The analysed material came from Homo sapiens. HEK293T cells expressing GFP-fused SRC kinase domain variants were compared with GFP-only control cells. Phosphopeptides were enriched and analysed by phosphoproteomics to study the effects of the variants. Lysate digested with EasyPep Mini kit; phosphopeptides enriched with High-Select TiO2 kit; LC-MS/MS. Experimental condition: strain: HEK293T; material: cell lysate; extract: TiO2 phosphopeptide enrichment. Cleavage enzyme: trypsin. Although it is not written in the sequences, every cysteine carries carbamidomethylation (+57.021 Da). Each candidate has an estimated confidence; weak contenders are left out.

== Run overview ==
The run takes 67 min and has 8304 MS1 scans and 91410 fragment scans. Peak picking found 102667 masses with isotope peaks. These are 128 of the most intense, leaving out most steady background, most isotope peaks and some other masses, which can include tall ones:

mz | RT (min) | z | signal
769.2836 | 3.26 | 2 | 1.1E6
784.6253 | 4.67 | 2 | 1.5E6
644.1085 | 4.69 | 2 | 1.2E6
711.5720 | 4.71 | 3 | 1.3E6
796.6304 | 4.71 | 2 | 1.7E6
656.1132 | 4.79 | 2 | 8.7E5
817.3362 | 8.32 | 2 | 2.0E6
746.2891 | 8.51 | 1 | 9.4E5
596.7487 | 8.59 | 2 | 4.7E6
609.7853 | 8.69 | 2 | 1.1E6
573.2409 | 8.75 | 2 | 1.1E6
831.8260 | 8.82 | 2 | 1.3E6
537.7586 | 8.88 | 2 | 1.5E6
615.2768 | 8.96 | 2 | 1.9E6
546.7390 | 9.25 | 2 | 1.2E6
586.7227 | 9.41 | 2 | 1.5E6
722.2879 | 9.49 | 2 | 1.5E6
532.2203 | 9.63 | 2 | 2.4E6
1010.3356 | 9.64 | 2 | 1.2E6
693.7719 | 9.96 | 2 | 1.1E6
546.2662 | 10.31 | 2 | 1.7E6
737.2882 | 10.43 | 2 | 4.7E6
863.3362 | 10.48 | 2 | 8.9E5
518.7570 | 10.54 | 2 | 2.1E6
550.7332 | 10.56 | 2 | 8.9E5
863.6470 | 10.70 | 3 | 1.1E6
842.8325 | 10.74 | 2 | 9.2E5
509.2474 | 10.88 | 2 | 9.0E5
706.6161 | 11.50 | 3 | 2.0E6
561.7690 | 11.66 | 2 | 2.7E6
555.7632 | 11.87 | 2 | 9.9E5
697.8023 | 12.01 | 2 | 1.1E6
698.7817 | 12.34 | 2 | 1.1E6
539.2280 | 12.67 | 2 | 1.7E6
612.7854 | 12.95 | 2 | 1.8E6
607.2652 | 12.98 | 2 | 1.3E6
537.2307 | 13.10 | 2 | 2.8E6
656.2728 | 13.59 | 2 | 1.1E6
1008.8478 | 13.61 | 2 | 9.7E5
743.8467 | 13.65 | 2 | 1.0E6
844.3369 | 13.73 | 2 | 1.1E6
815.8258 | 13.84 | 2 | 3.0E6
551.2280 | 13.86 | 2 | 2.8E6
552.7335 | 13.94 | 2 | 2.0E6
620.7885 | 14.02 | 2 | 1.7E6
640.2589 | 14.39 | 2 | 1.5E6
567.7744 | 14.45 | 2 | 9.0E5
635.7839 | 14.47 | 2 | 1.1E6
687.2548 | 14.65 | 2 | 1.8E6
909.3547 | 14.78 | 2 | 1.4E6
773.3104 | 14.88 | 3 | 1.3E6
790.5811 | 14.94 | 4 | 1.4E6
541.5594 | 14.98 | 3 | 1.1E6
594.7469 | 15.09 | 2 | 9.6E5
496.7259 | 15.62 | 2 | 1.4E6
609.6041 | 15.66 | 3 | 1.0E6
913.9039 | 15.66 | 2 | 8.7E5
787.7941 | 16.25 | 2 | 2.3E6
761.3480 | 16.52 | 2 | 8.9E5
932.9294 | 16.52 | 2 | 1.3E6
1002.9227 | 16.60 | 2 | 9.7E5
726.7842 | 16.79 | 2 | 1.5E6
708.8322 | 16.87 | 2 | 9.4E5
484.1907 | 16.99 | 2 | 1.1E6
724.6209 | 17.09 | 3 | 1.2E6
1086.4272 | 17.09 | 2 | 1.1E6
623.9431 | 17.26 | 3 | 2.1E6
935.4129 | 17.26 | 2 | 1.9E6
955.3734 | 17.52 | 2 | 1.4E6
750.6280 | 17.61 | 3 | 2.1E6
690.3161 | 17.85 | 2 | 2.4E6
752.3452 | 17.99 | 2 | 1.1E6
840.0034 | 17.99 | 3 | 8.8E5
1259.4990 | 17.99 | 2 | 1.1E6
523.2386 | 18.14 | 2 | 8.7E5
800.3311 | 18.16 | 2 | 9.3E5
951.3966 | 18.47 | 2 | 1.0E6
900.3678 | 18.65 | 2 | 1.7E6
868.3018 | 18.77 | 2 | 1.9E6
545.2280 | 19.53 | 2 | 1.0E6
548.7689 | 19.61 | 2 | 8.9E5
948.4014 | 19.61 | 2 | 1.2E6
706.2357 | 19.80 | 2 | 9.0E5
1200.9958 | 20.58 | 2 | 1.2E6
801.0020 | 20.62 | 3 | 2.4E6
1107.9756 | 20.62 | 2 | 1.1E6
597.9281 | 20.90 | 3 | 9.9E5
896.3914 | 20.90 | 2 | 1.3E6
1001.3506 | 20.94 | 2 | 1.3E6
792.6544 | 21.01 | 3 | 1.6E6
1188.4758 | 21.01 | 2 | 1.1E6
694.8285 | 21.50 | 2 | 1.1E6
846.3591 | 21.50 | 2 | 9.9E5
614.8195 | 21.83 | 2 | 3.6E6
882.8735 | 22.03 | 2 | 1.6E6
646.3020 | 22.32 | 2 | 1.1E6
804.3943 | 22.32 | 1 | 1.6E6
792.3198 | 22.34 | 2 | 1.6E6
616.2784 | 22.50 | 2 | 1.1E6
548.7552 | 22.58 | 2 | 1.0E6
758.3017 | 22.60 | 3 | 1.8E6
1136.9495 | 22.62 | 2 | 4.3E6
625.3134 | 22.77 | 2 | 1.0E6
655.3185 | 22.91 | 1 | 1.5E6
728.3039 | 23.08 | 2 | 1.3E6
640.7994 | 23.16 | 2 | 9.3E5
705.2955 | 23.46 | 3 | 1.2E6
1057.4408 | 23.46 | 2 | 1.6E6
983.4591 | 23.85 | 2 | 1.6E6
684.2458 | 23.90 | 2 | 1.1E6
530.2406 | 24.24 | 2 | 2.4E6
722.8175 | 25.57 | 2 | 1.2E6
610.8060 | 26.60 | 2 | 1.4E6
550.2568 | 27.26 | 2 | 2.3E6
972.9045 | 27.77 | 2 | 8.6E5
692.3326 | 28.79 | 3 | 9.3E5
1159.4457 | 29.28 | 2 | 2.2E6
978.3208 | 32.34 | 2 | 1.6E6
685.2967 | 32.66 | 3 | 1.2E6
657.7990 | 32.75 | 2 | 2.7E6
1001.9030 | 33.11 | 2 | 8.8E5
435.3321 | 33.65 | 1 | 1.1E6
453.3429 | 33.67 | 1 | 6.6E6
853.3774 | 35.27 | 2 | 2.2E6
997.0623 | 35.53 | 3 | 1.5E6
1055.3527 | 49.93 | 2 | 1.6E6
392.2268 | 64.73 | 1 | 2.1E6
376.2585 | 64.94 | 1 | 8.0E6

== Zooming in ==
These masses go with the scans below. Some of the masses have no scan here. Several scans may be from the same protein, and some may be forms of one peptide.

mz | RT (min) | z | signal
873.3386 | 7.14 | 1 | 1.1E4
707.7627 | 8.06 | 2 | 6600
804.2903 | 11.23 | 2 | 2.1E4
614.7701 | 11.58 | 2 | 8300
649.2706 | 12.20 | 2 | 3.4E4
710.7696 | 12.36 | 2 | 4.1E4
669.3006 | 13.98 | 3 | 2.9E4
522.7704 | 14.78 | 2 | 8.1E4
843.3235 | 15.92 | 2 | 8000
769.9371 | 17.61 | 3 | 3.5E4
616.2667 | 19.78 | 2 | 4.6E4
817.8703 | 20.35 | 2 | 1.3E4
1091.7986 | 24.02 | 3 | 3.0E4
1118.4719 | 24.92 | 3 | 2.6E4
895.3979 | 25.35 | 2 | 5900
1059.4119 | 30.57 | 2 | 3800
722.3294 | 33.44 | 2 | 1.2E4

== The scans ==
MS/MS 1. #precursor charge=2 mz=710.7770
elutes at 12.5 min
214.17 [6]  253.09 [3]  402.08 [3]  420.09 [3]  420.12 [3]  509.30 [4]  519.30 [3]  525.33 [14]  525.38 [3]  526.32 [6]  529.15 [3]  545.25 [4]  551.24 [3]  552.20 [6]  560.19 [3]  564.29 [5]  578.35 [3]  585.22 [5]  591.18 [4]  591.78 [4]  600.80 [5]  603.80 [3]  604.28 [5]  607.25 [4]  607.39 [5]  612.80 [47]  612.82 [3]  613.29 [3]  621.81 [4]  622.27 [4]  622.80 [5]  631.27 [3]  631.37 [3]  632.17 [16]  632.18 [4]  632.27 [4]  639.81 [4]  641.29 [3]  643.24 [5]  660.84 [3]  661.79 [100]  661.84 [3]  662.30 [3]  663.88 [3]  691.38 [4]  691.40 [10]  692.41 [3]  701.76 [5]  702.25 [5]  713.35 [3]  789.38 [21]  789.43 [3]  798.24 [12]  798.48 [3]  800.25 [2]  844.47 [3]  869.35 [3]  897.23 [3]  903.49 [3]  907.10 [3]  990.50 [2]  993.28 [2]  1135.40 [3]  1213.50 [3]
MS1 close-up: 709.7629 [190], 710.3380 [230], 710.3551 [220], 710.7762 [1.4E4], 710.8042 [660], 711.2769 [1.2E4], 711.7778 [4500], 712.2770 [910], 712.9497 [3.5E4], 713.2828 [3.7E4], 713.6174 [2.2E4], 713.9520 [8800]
Rank 1: HDS[Phospho]PDPS[Phospho]PPRR - almost certain, 99%
Source protein: BUD13 homolog (BUD13, Q9BRD0)
Labelled peaks:
y4+ 525.33
y6+ 789.38
b2+ 253.09
b3+ 420.09
b5+ 632.17
b8+ 993.28
y6-H3PO4+ 691.40
y8-H3PO4+ 903.49
b3-H2O+ 402.08
b7-H3PO4+ 798.24
precursor-H3PO4++ 661.79
precursor-H2O++ 701.76

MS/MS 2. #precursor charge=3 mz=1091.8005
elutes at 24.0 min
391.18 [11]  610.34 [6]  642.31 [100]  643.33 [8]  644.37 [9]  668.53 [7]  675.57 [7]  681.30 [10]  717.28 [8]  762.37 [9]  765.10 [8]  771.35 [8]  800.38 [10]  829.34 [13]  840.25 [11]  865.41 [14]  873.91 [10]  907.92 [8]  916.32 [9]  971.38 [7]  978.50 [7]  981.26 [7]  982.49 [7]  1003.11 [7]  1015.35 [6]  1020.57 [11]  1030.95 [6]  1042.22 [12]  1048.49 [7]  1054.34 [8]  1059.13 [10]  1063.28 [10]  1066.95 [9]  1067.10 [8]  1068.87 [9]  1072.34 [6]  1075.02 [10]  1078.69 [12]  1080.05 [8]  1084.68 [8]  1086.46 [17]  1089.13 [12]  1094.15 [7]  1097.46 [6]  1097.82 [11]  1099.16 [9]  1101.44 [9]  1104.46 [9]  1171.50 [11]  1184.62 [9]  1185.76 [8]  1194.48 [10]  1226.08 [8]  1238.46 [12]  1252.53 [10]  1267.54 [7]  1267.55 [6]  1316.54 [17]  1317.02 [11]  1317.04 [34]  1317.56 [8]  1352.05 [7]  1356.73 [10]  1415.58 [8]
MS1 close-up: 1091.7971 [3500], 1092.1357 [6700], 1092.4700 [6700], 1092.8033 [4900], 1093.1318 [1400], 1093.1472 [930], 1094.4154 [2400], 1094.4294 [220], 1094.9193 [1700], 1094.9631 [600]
Rank 1: ITETGAVKPTGECSGEQS[Phospho]PDTNYEPPGEDK - about even, 45%; or ITETGAVKPTGECS[Phospho]GEQSPDTNYEPPGEDK - less likely, 10%
The fragments leave the site open.
Source protein: Centromere protein F (CENPF, P49454), if the peptide is right
Labelled peaks, taking the likeliest candidate:
y3+ 391.18
y6+ 642.31
y7+ 771.35
y12++ 681.30
b12+ 1184.62
b24++ 1316.54
y23-H3PO4++ 1252.53
b16-H2O++ 800.38
b18-H3PO4++ 907.92
b21-H2O++ 1104.46
b24-H3PO4++ 1267.55
precursor-H3PO4+++ 1059.13
b24++ isotope 1317.04

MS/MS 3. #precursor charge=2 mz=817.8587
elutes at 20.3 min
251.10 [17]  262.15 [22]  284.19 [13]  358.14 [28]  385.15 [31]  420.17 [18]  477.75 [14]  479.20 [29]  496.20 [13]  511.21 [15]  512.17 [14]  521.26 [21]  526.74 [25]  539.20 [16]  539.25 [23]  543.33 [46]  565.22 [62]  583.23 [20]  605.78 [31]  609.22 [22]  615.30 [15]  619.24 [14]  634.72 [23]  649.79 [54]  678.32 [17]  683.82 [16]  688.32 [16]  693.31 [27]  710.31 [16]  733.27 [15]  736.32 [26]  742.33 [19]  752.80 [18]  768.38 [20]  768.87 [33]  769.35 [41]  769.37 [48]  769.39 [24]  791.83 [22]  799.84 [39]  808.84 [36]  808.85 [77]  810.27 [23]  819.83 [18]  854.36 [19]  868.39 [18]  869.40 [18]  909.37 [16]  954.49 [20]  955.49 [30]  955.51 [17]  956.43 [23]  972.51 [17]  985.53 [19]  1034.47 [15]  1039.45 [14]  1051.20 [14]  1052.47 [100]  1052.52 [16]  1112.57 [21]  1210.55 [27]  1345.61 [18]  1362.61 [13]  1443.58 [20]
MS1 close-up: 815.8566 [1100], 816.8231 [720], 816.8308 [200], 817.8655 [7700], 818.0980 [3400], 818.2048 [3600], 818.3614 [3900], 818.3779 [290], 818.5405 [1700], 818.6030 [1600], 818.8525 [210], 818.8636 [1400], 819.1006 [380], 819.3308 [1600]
Rank 1: YSSSGTPSSAS[Phospho]PALSR - highly likely, 95%
Source protein: Nuclear factor of activated T-cells, cytoplasmic 4 (NFATC4, Q14934)
Labelled peaks:
y2+ 262.15
y5+ 543.33
y8+ 868.39
y10+ 1052.47
y10++ 526.74
y12+ 1210.55
y12++ 605.78
y15++ 736.32
b6+ 583.23
b9+ 854.36
y6-NH3+ 693.31
y10-H3PO4+ 954.49
y10-H2O+ 1034.47
y10-H3PO4++ 477.75
y12-H3PO4+ 1112.57
b6-H2O+ 565.22
b15-H3PO4+ 1362.61
precursor-H3PO4++ 768.87
precursor-H2O++ 808.85
precursor-H3PO4++ isotope 769.37
y8+ isotope 869.40

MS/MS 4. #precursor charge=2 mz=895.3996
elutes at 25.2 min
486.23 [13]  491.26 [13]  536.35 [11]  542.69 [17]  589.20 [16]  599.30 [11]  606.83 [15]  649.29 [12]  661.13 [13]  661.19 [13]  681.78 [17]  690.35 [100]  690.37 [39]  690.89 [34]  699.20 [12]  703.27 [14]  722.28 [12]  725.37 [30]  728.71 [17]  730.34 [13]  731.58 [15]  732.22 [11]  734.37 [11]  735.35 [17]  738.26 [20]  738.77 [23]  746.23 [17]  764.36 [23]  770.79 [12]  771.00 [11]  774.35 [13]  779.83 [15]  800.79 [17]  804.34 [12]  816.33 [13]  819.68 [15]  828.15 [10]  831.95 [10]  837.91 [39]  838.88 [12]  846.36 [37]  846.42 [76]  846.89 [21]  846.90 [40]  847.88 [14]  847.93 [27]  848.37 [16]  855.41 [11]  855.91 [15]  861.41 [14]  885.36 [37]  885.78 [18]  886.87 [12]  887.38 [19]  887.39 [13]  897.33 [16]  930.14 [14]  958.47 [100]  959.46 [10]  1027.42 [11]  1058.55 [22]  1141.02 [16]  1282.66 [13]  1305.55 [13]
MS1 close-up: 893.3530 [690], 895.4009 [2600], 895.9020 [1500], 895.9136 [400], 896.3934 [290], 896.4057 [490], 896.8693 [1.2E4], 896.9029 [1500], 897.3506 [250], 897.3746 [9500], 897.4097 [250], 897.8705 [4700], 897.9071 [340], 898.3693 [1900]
Rank 1: NES[Phospho]PPQVPVYNNSHK - highly likely, 90%
Source protein: CASP8-associated protein 2 (CASP8AP2, Q9UKL3)
Labelled peaks:
y5+ 599.30
y7+ 861.41
y8+ 958.47
y11+ 1282.66
y12++ 690.35
b11+ 1305.55
precursor-H3PO4++ 846.42

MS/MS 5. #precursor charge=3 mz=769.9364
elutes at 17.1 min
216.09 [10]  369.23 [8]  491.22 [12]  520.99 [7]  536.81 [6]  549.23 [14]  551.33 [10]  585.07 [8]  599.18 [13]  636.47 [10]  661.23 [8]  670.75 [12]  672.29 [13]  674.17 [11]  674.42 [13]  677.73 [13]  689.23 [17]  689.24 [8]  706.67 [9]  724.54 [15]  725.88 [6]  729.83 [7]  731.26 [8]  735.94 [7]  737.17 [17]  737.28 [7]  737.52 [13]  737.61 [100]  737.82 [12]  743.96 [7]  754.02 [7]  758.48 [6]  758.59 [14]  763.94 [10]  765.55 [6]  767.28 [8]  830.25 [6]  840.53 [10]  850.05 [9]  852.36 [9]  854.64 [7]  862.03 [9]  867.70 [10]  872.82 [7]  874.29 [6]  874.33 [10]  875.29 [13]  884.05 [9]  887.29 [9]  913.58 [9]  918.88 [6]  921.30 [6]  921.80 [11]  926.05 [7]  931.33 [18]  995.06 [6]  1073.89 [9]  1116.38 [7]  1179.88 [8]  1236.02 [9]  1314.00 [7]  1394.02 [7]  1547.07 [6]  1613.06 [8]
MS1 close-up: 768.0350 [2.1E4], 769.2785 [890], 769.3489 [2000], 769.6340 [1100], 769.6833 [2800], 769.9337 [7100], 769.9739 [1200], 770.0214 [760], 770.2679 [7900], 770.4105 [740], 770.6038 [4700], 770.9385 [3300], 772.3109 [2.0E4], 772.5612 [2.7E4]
Rank 1: HKQS[Phospho]PGHQDS[Phospho]DS[Phospho]DLS[Phospho]PPR - about even, 45%
Source protein: BUD13 homolog (BUD13, Q9BRD0), if the peptide is right
Labelled peaks:
y3+ 369.23
y7+ 931.33
y14++ 874.29
b7+ 852.36
b11++ 689.23
b13++ 830.25
y5-H3PO4+ 551.33
b15-H3PO4++ 921.30
precursor-H3PO4+++ 737.28
precursor-H2O+++ 763.94
b15-H3PO4++ isotope 921.80

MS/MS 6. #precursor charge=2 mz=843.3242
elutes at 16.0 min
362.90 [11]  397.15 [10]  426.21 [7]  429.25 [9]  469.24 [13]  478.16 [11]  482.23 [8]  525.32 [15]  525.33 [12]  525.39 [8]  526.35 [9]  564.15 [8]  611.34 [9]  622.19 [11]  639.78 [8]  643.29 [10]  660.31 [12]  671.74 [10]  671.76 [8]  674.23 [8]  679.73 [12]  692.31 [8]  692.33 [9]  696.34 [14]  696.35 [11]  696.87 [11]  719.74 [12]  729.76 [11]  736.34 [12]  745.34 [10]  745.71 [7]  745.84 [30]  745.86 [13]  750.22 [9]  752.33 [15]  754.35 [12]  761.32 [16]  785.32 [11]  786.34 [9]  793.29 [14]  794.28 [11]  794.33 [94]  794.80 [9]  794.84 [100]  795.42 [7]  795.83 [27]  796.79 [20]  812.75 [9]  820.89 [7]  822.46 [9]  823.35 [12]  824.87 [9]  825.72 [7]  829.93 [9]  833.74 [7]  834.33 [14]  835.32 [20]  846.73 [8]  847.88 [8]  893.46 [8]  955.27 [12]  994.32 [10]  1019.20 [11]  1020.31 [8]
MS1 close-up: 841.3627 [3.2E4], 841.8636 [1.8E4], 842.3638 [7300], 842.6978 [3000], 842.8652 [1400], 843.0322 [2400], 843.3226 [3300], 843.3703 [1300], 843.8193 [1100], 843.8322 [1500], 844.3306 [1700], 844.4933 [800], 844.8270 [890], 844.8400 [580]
Rank 1: T[Phospho]KSS[Phospho]DSDLS[Phospho]PPRR - less likely, 25%; or T[Phospho]KSSDS[Phospho]DLS[Phospho]PPRR - less likely, 15%; or TKS[Phospho]S[Phospho]DSDLS[Phospho]PPRR - less likely, 5%
The fragments leave the site open.
Source protein: BUD13 homolog (BUD13, Q9BRD0), if the peptide is right
Labelled peaks, taking the likeliest candidate:
y4+ 525.32
y5+ 692.33
b3+ 397.15
b4+ 564.15
b8+ 994.32
y7-H3PO4+ 822.46
y11-H3PO4++ 639.78
precursor-H3PO4++ 794.33
precursor-H2O++ 834.33

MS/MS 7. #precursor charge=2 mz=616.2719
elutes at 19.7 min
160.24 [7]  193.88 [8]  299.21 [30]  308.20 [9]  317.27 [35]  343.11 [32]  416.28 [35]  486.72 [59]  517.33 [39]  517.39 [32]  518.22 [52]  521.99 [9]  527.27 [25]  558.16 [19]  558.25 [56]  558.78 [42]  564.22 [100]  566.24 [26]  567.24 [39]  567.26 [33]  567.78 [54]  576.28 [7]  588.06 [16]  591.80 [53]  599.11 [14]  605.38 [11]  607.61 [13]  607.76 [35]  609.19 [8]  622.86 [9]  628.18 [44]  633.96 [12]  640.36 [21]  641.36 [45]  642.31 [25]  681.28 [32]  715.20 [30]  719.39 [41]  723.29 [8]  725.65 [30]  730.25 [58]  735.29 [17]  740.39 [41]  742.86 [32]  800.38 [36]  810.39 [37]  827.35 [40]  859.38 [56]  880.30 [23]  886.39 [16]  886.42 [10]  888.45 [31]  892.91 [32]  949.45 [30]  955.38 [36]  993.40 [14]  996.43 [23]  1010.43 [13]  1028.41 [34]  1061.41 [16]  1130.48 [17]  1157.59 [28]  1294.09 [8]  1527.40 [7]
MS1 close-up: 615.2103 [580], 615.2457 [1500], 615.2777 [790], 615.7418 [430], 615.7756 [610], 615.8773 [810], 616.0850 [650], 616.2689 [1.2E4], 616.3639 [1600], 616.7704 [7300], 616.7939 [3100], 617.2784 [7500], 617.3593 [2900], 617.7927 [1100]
Rank 1: GKCS[Phospho]DSSLLGK - highly likely, 85%
Source protein: Protein Mis18-alpha (MIS18A, Q9NYP9)
Labelled peaks:
y5+ 517.33
y7+ 719.39
y8+ 886.39
b5+ 628.18
b6+ 715.20
b9+ 1028.41
y3-H2O+ 299.21
precursor-NH3++ 607.76

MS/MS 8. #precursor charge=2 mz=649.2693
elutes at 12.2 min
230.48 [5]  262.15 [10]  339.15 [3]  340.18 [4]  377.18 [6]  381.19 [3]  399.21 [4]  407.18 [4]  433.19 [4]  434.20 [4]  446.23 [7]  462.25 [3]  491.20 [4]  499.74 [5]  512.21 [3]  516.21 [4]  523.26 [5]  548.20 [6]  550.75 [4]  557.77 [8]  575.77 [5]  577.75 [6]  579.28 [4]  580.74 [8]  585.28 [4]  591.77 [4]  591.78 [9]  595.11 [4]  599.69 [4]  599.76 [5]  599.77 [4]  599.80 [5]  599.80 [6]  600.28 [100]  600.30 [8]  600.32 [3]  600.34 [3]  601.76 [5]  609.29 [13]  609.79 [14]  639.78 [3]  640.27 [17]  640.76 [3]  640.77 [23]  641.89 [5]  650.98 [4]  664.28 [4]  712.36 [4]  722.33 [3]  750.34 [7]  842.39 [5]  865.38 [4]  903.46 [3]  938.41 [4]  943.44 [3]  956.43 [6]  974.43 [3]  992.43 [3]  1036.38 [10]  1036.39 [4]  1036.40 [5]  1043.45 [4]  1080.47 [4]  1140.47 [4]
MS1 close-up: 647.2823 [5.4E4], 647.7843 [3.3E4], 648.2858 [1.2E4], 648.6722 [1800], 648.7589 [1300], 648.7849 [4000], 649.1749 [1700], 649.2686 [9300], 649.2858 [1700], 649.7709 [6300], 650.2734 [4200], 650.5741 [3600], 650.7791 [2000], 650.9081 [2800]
Rank 1: HSRS[Phospho]PFEDSR - highly likely, 85%; or HS[Phospho]RSPFEDSR - less likely, 5%
The fragments leave the site open.
Source protein: Insulin receptor substrate 4 (IRS4, O14654)
Labelled peaks, taking the likeliest candidate:
y2+ 262.15
y3+ 377.18
y6+ 750.34
y9++ 580.74
b4+ 548.20
b8+ 1036.39
b8-H3PO4+ 938.41
precursor-H3PO4++ 600.28
precursor-H2O++ 640.27
precursor-NH3++ 640.76
precursor-H2O++ isotope 640.77

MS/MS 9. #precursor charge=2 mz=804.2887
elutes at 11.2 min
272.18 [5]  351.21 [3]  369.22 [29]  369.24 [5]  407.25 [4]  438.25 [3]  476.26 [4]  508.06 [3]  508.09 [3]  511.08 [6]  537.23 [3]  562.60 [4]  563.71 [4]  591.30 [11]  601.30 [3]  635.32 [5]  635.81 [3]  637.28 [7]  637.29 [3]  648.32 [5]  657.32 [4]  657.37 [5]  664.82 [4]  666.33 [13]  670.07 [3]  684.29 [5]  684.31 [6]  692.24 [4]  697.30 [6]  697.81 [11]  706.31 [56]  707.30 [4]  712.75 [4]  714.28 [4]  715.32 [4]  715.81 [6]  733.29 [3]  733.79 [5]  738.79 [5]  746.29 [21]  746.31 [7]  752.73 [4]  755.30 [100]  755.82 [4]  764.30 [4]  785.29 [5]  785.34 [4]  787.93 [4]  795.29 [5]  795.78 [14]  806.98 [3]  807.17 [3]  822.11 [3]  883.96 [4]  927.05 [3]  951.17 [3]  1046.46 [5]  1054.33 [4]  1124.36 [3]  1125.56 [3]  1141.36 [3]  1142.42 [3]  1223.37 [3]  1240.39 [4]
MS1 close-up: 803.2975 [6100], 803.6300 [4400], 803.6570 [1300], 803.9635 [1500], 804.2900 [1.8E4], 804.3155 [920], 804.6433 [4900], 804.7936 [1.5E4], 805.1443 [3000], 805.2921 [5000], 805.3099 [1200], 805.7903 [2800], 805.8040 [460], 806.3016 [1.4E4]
Rank 1: IRHDS[Phospho]S[Phospho]DTS[Phospho]PPR - more likely than not, 80%; or IRHDS[Phospho]SDT[Phospho]S[Phospho]PPR - less likely, 10%; or IRHDS[Phospho]S[Phospho]DT[Phospho]SPPR - less likely, 5%
The fragments leave the site open.
Source protein: BUD13 homolog (BUD13, Q9BRD0)
Labelled peaks, taking the likeliest candidate:
y3+ 369.22
y5+ 637.28
b3+ 407.25
y3-H2O+ 351.21
y4-H3PO4+ 438.25
y10-H3PO4+ 1240.39
b5-H3PO4+ 591.30
b8-H2O+ 1054.33
b9-H3PO4+ 1141.36
precursor-H3PO4++ 755.30
precursor-H2O++ 795.29
precursor-NH3++ 795.78

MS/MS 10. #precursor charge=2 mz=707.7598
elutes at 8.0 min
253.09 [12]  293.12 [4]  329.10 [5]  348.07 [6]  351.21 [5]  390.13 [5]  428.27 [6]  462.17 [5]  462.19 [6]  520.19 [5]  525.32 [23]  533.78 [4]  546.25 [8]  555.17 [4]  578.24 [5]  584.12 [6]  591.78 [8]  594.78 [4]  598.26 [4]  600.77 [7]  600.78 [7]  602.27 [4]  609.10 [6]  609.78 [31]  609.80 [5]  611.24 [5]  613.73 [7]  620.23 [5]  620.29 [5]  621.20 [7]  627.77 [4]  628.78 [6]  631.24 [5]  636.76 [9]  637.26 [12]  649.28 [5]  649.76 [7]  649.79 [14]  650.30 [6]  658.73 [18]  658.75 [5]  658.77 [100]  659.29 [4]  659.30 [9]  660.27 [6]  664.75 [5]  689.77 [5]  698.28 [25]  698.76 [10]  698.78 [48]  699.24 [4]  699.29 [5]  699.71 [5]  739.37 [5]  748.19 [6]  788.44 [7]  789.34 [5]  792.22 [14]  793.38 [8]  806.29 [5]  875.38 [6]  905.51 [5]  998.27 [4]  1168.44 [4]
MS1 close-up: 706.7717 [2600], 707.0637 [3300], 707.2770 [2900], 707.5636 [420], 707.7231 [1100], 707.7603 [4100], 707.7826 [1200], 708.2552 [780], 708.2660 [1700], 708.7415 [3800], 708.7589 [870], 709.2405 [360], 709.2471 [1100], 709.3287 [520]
Rank 1: HDSS[Phospho]DTS[Phospho]PPRR - about even, 45%; or HDS[Phospho]SDTS[Phospho]PPRR - less likely, 30%
The fragments leave the site open.
Source protein: BUD13 homolog (BUD13, Q9BRD0), if the peptide is right
Labelled peaks, taking the likeliest candidate:
y3+ 428.27
y4+ 525.32
y6+ 793.38
b2+ 253.09
b7-H3PO4+ 792.22
precursor-H3PO4++ 658.77
precursor-H2O++ 698.76
precursor-NH3++ 699.24
PPR internal 351.21

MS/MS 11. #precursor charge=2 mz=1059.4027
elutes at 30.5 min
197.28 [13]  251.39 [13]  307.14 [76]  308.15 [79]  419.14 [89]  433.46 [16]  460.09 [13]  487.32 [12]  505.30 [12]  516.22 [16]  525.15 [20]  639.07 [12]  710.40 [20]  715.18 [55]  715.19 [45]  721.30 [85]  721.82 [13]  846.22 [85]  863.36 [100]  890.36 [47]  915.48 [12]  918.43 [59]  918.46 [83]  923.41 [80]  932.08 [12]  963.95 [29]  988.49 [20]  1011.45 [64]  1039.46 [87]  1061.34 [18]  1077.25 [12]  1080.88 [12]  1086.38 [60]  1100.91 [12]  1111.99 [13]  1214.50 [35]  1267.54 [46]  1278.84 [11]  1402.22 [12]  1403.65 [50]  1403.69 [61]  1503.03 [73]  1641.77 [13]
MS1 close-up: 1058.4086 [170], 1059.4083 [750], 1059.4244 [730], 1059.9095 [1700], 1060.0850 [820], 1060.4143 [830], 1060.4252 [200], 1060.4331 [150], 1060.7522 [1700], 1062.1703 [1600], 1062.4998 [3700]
Rank 1: S[Phospho]DSESEEEDLPVGEEVCK - less likely, 35%; or SDSES[Phospho]EEEDLPVGEEVCK - less likely, 20%; or SDS[Phospho]ESEEEDLPVGEEVCK - less likely, 5%
The fragments leave the site open.
Source protein: Insulin receptor substrate 4 (IRS4, O14654), if the peptide is right
Labelled peaks, taking the likeliest candidate:
y2+ 307.14
y12+ 1403.65
b6+ 715.18

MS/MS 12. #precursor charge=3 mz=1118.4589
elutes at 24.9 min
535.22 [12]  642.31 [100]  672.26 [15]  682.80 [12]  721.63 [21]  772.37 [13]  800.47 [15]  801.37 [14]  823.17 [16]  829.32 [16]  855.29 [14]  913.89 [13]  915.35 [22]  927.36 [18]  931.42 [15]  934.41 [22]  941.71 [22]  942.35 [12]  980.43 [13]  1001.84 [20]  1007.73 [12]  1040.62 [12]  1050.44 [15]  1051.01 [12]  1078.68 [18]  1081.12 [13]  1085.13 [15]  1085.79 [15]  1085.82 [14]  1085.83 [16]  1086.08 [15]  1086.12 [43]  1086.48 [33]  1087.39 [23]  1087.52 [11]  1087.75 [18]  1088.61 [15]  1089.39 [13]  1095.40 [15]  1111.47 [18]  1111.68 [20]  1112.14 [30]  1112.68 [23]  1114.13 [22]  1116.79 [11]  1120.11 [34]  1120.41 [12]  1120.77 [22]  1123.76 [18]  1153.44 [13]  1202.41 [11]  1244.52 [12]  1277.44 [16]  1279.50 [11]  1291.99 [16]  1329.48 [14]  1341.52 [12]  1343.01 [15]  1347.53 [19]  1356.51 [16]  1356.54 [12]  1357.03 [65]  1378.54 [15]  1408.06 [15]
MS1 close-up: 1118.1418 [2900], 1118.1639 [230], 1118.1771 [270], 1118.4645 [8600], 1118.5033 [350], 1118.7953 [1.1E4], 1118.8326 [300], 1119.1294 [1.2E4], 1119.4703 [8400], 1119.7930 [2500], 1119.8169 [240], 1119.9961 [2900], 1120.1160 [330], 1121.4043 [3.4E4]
Rank 1: ITETGAVKPTGECS[Phospho]GEQS[Phospho]PDTNYEPPGEDK - less likely, 20%; or ITETGAVKPTGECSGEQS[Phospho]PDT[Phospho]NYEPPGEDK - less likely, 10%; or ITETGAVKPT[Phospho]GECSGEQS[Phospho]PDTNYEPPGEDK - less likely, 5%; or ITET[Phospho]GAVKPTGECSGEQS[Phospho]PDTNYEPPGEDK - less likely, 5%
The fragments leave the site open.
Source protein: Centromere protein F (CENPF, P49454), if the peptide is right
Labelled peaks, taking the likeliest candidate:
y6+ 642.31
y8+ 934.41
y22++ 1277.44
y23++ 1341.52
b21++ 1153.44
b23++ 1291.99
b24++ 1356.51
b24-H2O++ 1347.53
precursor-H3PO4+++ 1085.79

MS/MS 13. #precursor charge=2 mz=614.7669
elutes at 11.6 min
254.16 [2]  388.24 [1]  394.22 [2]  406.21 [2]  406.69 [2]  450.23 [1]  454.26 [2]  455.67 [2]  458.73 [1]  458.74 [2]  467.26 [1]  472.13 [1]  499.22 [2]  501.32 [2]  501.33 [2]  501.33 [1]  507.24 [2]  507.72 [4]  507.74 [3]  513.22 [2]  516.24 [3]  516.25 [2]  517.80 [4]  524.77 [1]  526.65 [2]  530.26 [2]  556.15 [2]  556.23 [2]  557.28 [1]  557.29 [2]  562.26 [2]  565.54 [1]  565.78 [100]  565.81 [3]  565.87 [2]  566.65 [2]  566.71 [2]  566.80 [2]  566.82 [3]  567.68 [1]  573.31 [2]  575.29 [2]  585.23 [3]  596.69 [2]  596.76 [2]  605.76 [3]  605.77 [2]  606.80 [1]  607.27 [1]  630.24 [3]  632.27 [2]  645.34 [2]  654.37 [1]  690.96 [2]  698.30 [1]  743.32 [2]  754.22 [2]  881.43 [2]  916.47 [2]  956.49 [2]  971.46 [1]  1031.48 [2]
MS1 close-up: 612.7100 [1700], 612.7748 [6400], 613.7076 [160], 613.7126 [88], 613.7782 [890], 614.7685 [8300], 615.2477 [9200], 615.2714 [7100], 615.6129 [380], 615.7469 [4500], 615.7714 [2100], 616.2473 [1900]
Rank 1: VDDSSGS[Phospho]IGRR - more likely than not, 70%; or VDDSS[Phospho]GSIGRR - less likely, 25%
The fragments leave the site open.
Source protein: Glycine--tRNA ligase (GARS1, P41250)
Labelled peaks, taking the likeliest candidate:
y3+ 388.24
y4+ 501.33
y7++ 406.69
y9++ 507.72
y9-H3PO4+ 916.47
y9-H3PO4++ 458.73
y9-NH3++ 499.22
y10-H3PO4+ 1031.48
y10-H3PO4++ 516.24
y10-H2O++ 556.23
b7-H3PO4+ 630.24
b8-H3PO4+ 743.32
precursor-H3PO4++ 565.78
precursor-H2O++ 605.76

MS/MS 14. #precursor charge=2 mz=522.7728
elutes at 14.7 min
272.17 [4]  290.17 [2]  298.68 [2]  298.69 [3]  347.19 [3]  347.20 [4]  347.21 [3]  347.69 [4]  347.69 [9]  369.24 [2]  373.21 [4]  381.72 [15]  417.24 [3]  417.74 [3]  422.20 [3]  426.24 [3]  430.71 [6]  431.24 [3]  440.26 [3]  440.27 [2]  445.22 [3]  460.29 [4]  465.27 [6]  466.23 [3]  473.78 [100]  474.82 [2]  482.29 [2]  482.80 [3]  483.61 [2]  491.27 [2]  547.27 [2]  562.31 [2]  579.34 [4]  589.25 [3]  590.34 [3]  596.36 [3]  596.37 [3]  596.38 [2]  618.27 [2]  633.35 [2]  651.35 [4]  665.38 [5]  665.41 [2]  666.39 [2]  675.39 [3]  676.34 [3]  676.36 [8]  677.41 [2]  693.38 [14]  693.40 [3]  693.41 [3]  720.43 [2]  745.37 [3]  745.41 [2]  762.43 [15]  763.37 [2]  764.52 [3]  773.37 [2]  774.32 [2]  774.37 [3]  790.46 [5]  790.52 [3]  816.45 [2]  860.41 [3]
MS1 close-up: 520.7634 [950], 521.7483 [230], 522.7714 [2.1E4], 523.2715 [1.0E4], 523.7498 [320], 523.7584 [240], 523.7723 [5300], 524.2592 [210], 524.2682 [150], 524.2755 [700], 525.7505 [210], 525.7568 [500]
Rank 1: LAPS[Phospho]PARPR - almost certain, 99%
Source protein: Insulin receptor substrate 4 (IRS4, O14654)
Labelled peaks:
y2+ 272.17
y5+ 596.36
y5++ 298.68
y6+ 763.37
y7+ 860.41
y7++ 430.71
y8++ 466.23
b7+ 773.37
y4-NH3+ 482.29
y5-NH3+ 579.34
y5-NH3++ 290.17
y6-H3PO4+ 665.38
y7-H3PO4+ 762.43
y7-H3PO4++ 381.72
y7-NH3++ 422.20
y8-H3PO4++ 417.24
b7-H3PO4+ 675.39
a7+ 745.37
precursor-H3PO4++ 473.78
PS[Phospho]PAR internal 589.25

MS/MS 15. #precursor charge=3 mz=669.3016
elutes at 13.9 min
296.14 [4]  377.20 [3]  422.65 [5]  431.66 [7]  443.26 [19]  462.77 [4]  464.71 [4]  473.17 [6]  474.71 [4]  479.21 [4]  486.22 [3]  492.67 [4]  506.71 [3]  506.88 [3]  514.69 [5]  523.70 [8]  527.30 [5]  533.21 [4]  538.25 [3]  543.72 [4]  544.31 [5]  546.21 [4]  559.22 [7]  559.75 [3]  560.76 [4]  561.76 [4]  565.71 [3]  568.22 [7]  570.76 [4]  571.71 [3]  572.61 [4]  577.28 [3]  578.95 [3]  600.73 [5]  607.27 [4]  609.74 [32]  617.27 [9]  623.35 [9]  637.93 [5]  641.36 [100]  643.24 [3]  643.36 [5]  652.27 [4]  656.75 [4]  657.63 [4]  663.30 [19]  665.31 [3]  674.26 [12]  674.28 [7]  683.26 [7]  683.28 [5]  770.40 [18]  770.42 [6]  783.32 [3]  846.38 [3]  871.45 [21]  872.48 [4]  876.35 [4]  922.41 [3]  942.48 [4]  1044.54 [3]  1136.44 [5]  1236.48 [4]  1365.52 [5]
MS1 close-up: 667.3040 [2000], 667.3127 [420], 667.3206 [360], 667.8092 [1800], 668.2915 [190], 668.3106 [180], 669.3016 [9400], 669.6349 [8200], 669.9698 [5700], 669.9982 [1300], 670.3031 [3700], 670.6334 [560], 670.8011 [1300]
Rank 1: SST[Phospho]PSHGQTTATEPTPAQK - less likely, 30%; or S[Phospho]STPSHGQTTATEPTPAQK - less likely, 20%; or SS[Phospho]TPSHGQTTATEPTPAQK - less likely, 15%; or SSTPS[Phospho]HGQTTATEPTPAQK - less likely, 15%
The fragments leave the site open.
Source protein: B-cell CLL/lymphoma 9 protein (BCL9, O00512), if the peptide is right
Labelled peaks, taking the likeliest candidate:
y4+ 443.26
y5+ 544.31
y6+ 641.36
y7+ 770.40
y8+ 871.45
y9+ 942.48
b8++ 431.66
b11++ 568.22
b12+ 1236.48
b13+ 1365.52
b13++ 683.26
y6-H2O+ 623.35
b8-H2O++ 422.65
b9-H2O++ 473.17
b10-H2O++ 523.70
b11-H2O++ 559.22
b12-H2O++ 609.74
b13-H2O++ 674.26
precursor-H2O+++ 663.30

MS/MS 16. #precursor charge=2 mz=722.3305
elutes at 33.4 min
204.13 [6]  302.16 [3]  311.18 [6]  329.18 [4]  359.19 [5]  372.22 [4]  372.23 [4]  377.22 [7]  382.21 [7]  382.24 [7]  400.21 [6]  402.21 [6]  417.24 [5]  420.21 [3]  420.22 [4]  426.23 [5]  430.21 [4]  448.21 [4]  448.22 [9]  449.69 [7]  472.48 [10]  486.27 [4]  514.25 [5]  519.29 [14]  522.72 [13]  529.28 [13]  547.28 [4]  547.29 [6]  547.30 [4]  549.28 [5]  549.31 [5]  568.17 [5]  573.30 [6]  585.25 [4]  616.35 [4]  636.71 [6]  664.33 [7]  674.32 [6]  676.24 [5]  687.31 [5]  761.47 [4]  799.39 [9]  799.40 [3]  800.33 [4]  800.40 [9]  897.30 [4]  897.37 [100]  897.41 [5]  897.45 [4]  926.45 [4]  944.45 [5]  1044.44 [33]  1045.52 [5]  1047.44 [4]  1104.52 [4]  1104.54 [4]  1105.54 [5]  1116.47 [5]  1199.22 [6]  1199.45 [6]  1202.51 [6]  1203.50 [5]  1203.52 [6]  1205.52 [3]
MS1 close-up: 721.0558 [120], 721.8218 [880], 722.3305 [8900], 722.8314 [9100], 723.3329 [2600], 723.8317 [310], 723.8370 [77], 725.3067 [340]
Rank 1: AAVSAFPTDS[Phospho]LER - highly likely, 95%
Source protein: Insulin receptor substrate 4 (IRS4, O14654)
Labelled peaks:
y3+ 417.24
y6+ 800.33
y7+ 897.37
y8+ 1044.44
y8++ 522.72
y10+ 1202.51
b4+ 329.18
b5+ 400.21
b6+ 547.28
y4-H3PO4+ 486.27
y7-H3PO4+ 799.39
y10-H3PO4+ 1104.54
b5-H2O+ 382.21
b6-H2O+ 529.28
a5+ 372.23
a6+ 519.29
y7-H3PO4+ isotope 800.40
y10-H3PO4+ isotope 1105.54
y10+ isotope 1203.52

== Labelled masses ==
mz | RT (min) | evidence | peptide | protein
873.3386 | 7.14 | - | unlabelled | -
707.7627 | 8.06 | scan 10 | HDSS[Phospho]DTS[Phospho]PPRR (only a guess) | BUD13, if the peptide is right
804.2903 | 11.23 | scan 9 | IRHDS[Phospho]S[Phospho]DTS[Phospho]PPR (site uncertain) | BUD13
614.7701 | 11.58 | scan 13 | VDDSSGS[Phospho]IGRR (site uncertain) | GARS1
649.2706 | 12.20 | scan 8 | HSRS[Phospho]PFEDSR (site uncertain) | IRS4
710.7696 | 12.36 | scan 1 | HDS[Phospho]PDPS[Phospho]PPRR | BUD13
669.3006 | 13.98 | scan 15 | SST[Phospho]PSHGQTTATEPTPAQK (only a guess) | BCL9, if the peptide is right
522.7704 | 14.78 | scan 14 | LAPS[Phospho]PARPR | IRS4
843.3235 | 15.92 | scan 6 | T[Phospho]KSS[Phospho]DSDLS[Phospho]PPRR (only a guess) | BUD13, if the peptide is right
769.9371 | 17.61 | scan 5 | HKQS[Phospho]PGHQDS[Phospho]DS[Phospho]DLS[Phospho]PPR (only a guess) | BUD13, if the peptide is right
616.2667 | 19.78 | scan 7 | GKCS[Phospho]DSSLLGK | MIS18A
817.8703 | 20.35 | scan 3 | YSSSGTPSSAS[Phospho]PALSR | NFATC4
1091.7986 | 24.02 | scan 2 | ITETGAVKPTGECSGEQS[Phospho]PDTNYEPPGEDK (only a guess) | CENPF, if the peptide is right
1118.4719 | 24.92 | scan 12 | ITETGAVKPTGECS[Phospho]GEQS[Phospho]PDTNYEPPGEDK (only a guess) | CENPF, if the peptide is right
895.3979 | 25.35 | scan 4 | NES[Phospho]PPQVPVYNNSHK | CASP8AP2
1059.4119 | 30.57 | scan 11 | S[Phospho]DSESEEEDLPVGEEVCK (only a guess) | IRS4, if the peptide is right
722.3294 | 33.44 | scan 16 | AAVSAFPTDS[Phospho]LER | IRS4

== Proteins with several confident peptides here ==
- Scans 1 and 9: 2 peptides of BUD13 homolog (BUD13, Q9BRD0). These scans cover residues 180-191 and 195-205 of its 619 residues. Scans 5, 6 and 10 may belong here too.
- Scans 8, 14 and 16: 3 peptides of Insulin receptor substrate 4 (IRS4, O14654). These scans cover residues 436-444, 732-741 and 1098-1110 of its 1257 residues. Scan 11 may belong here too.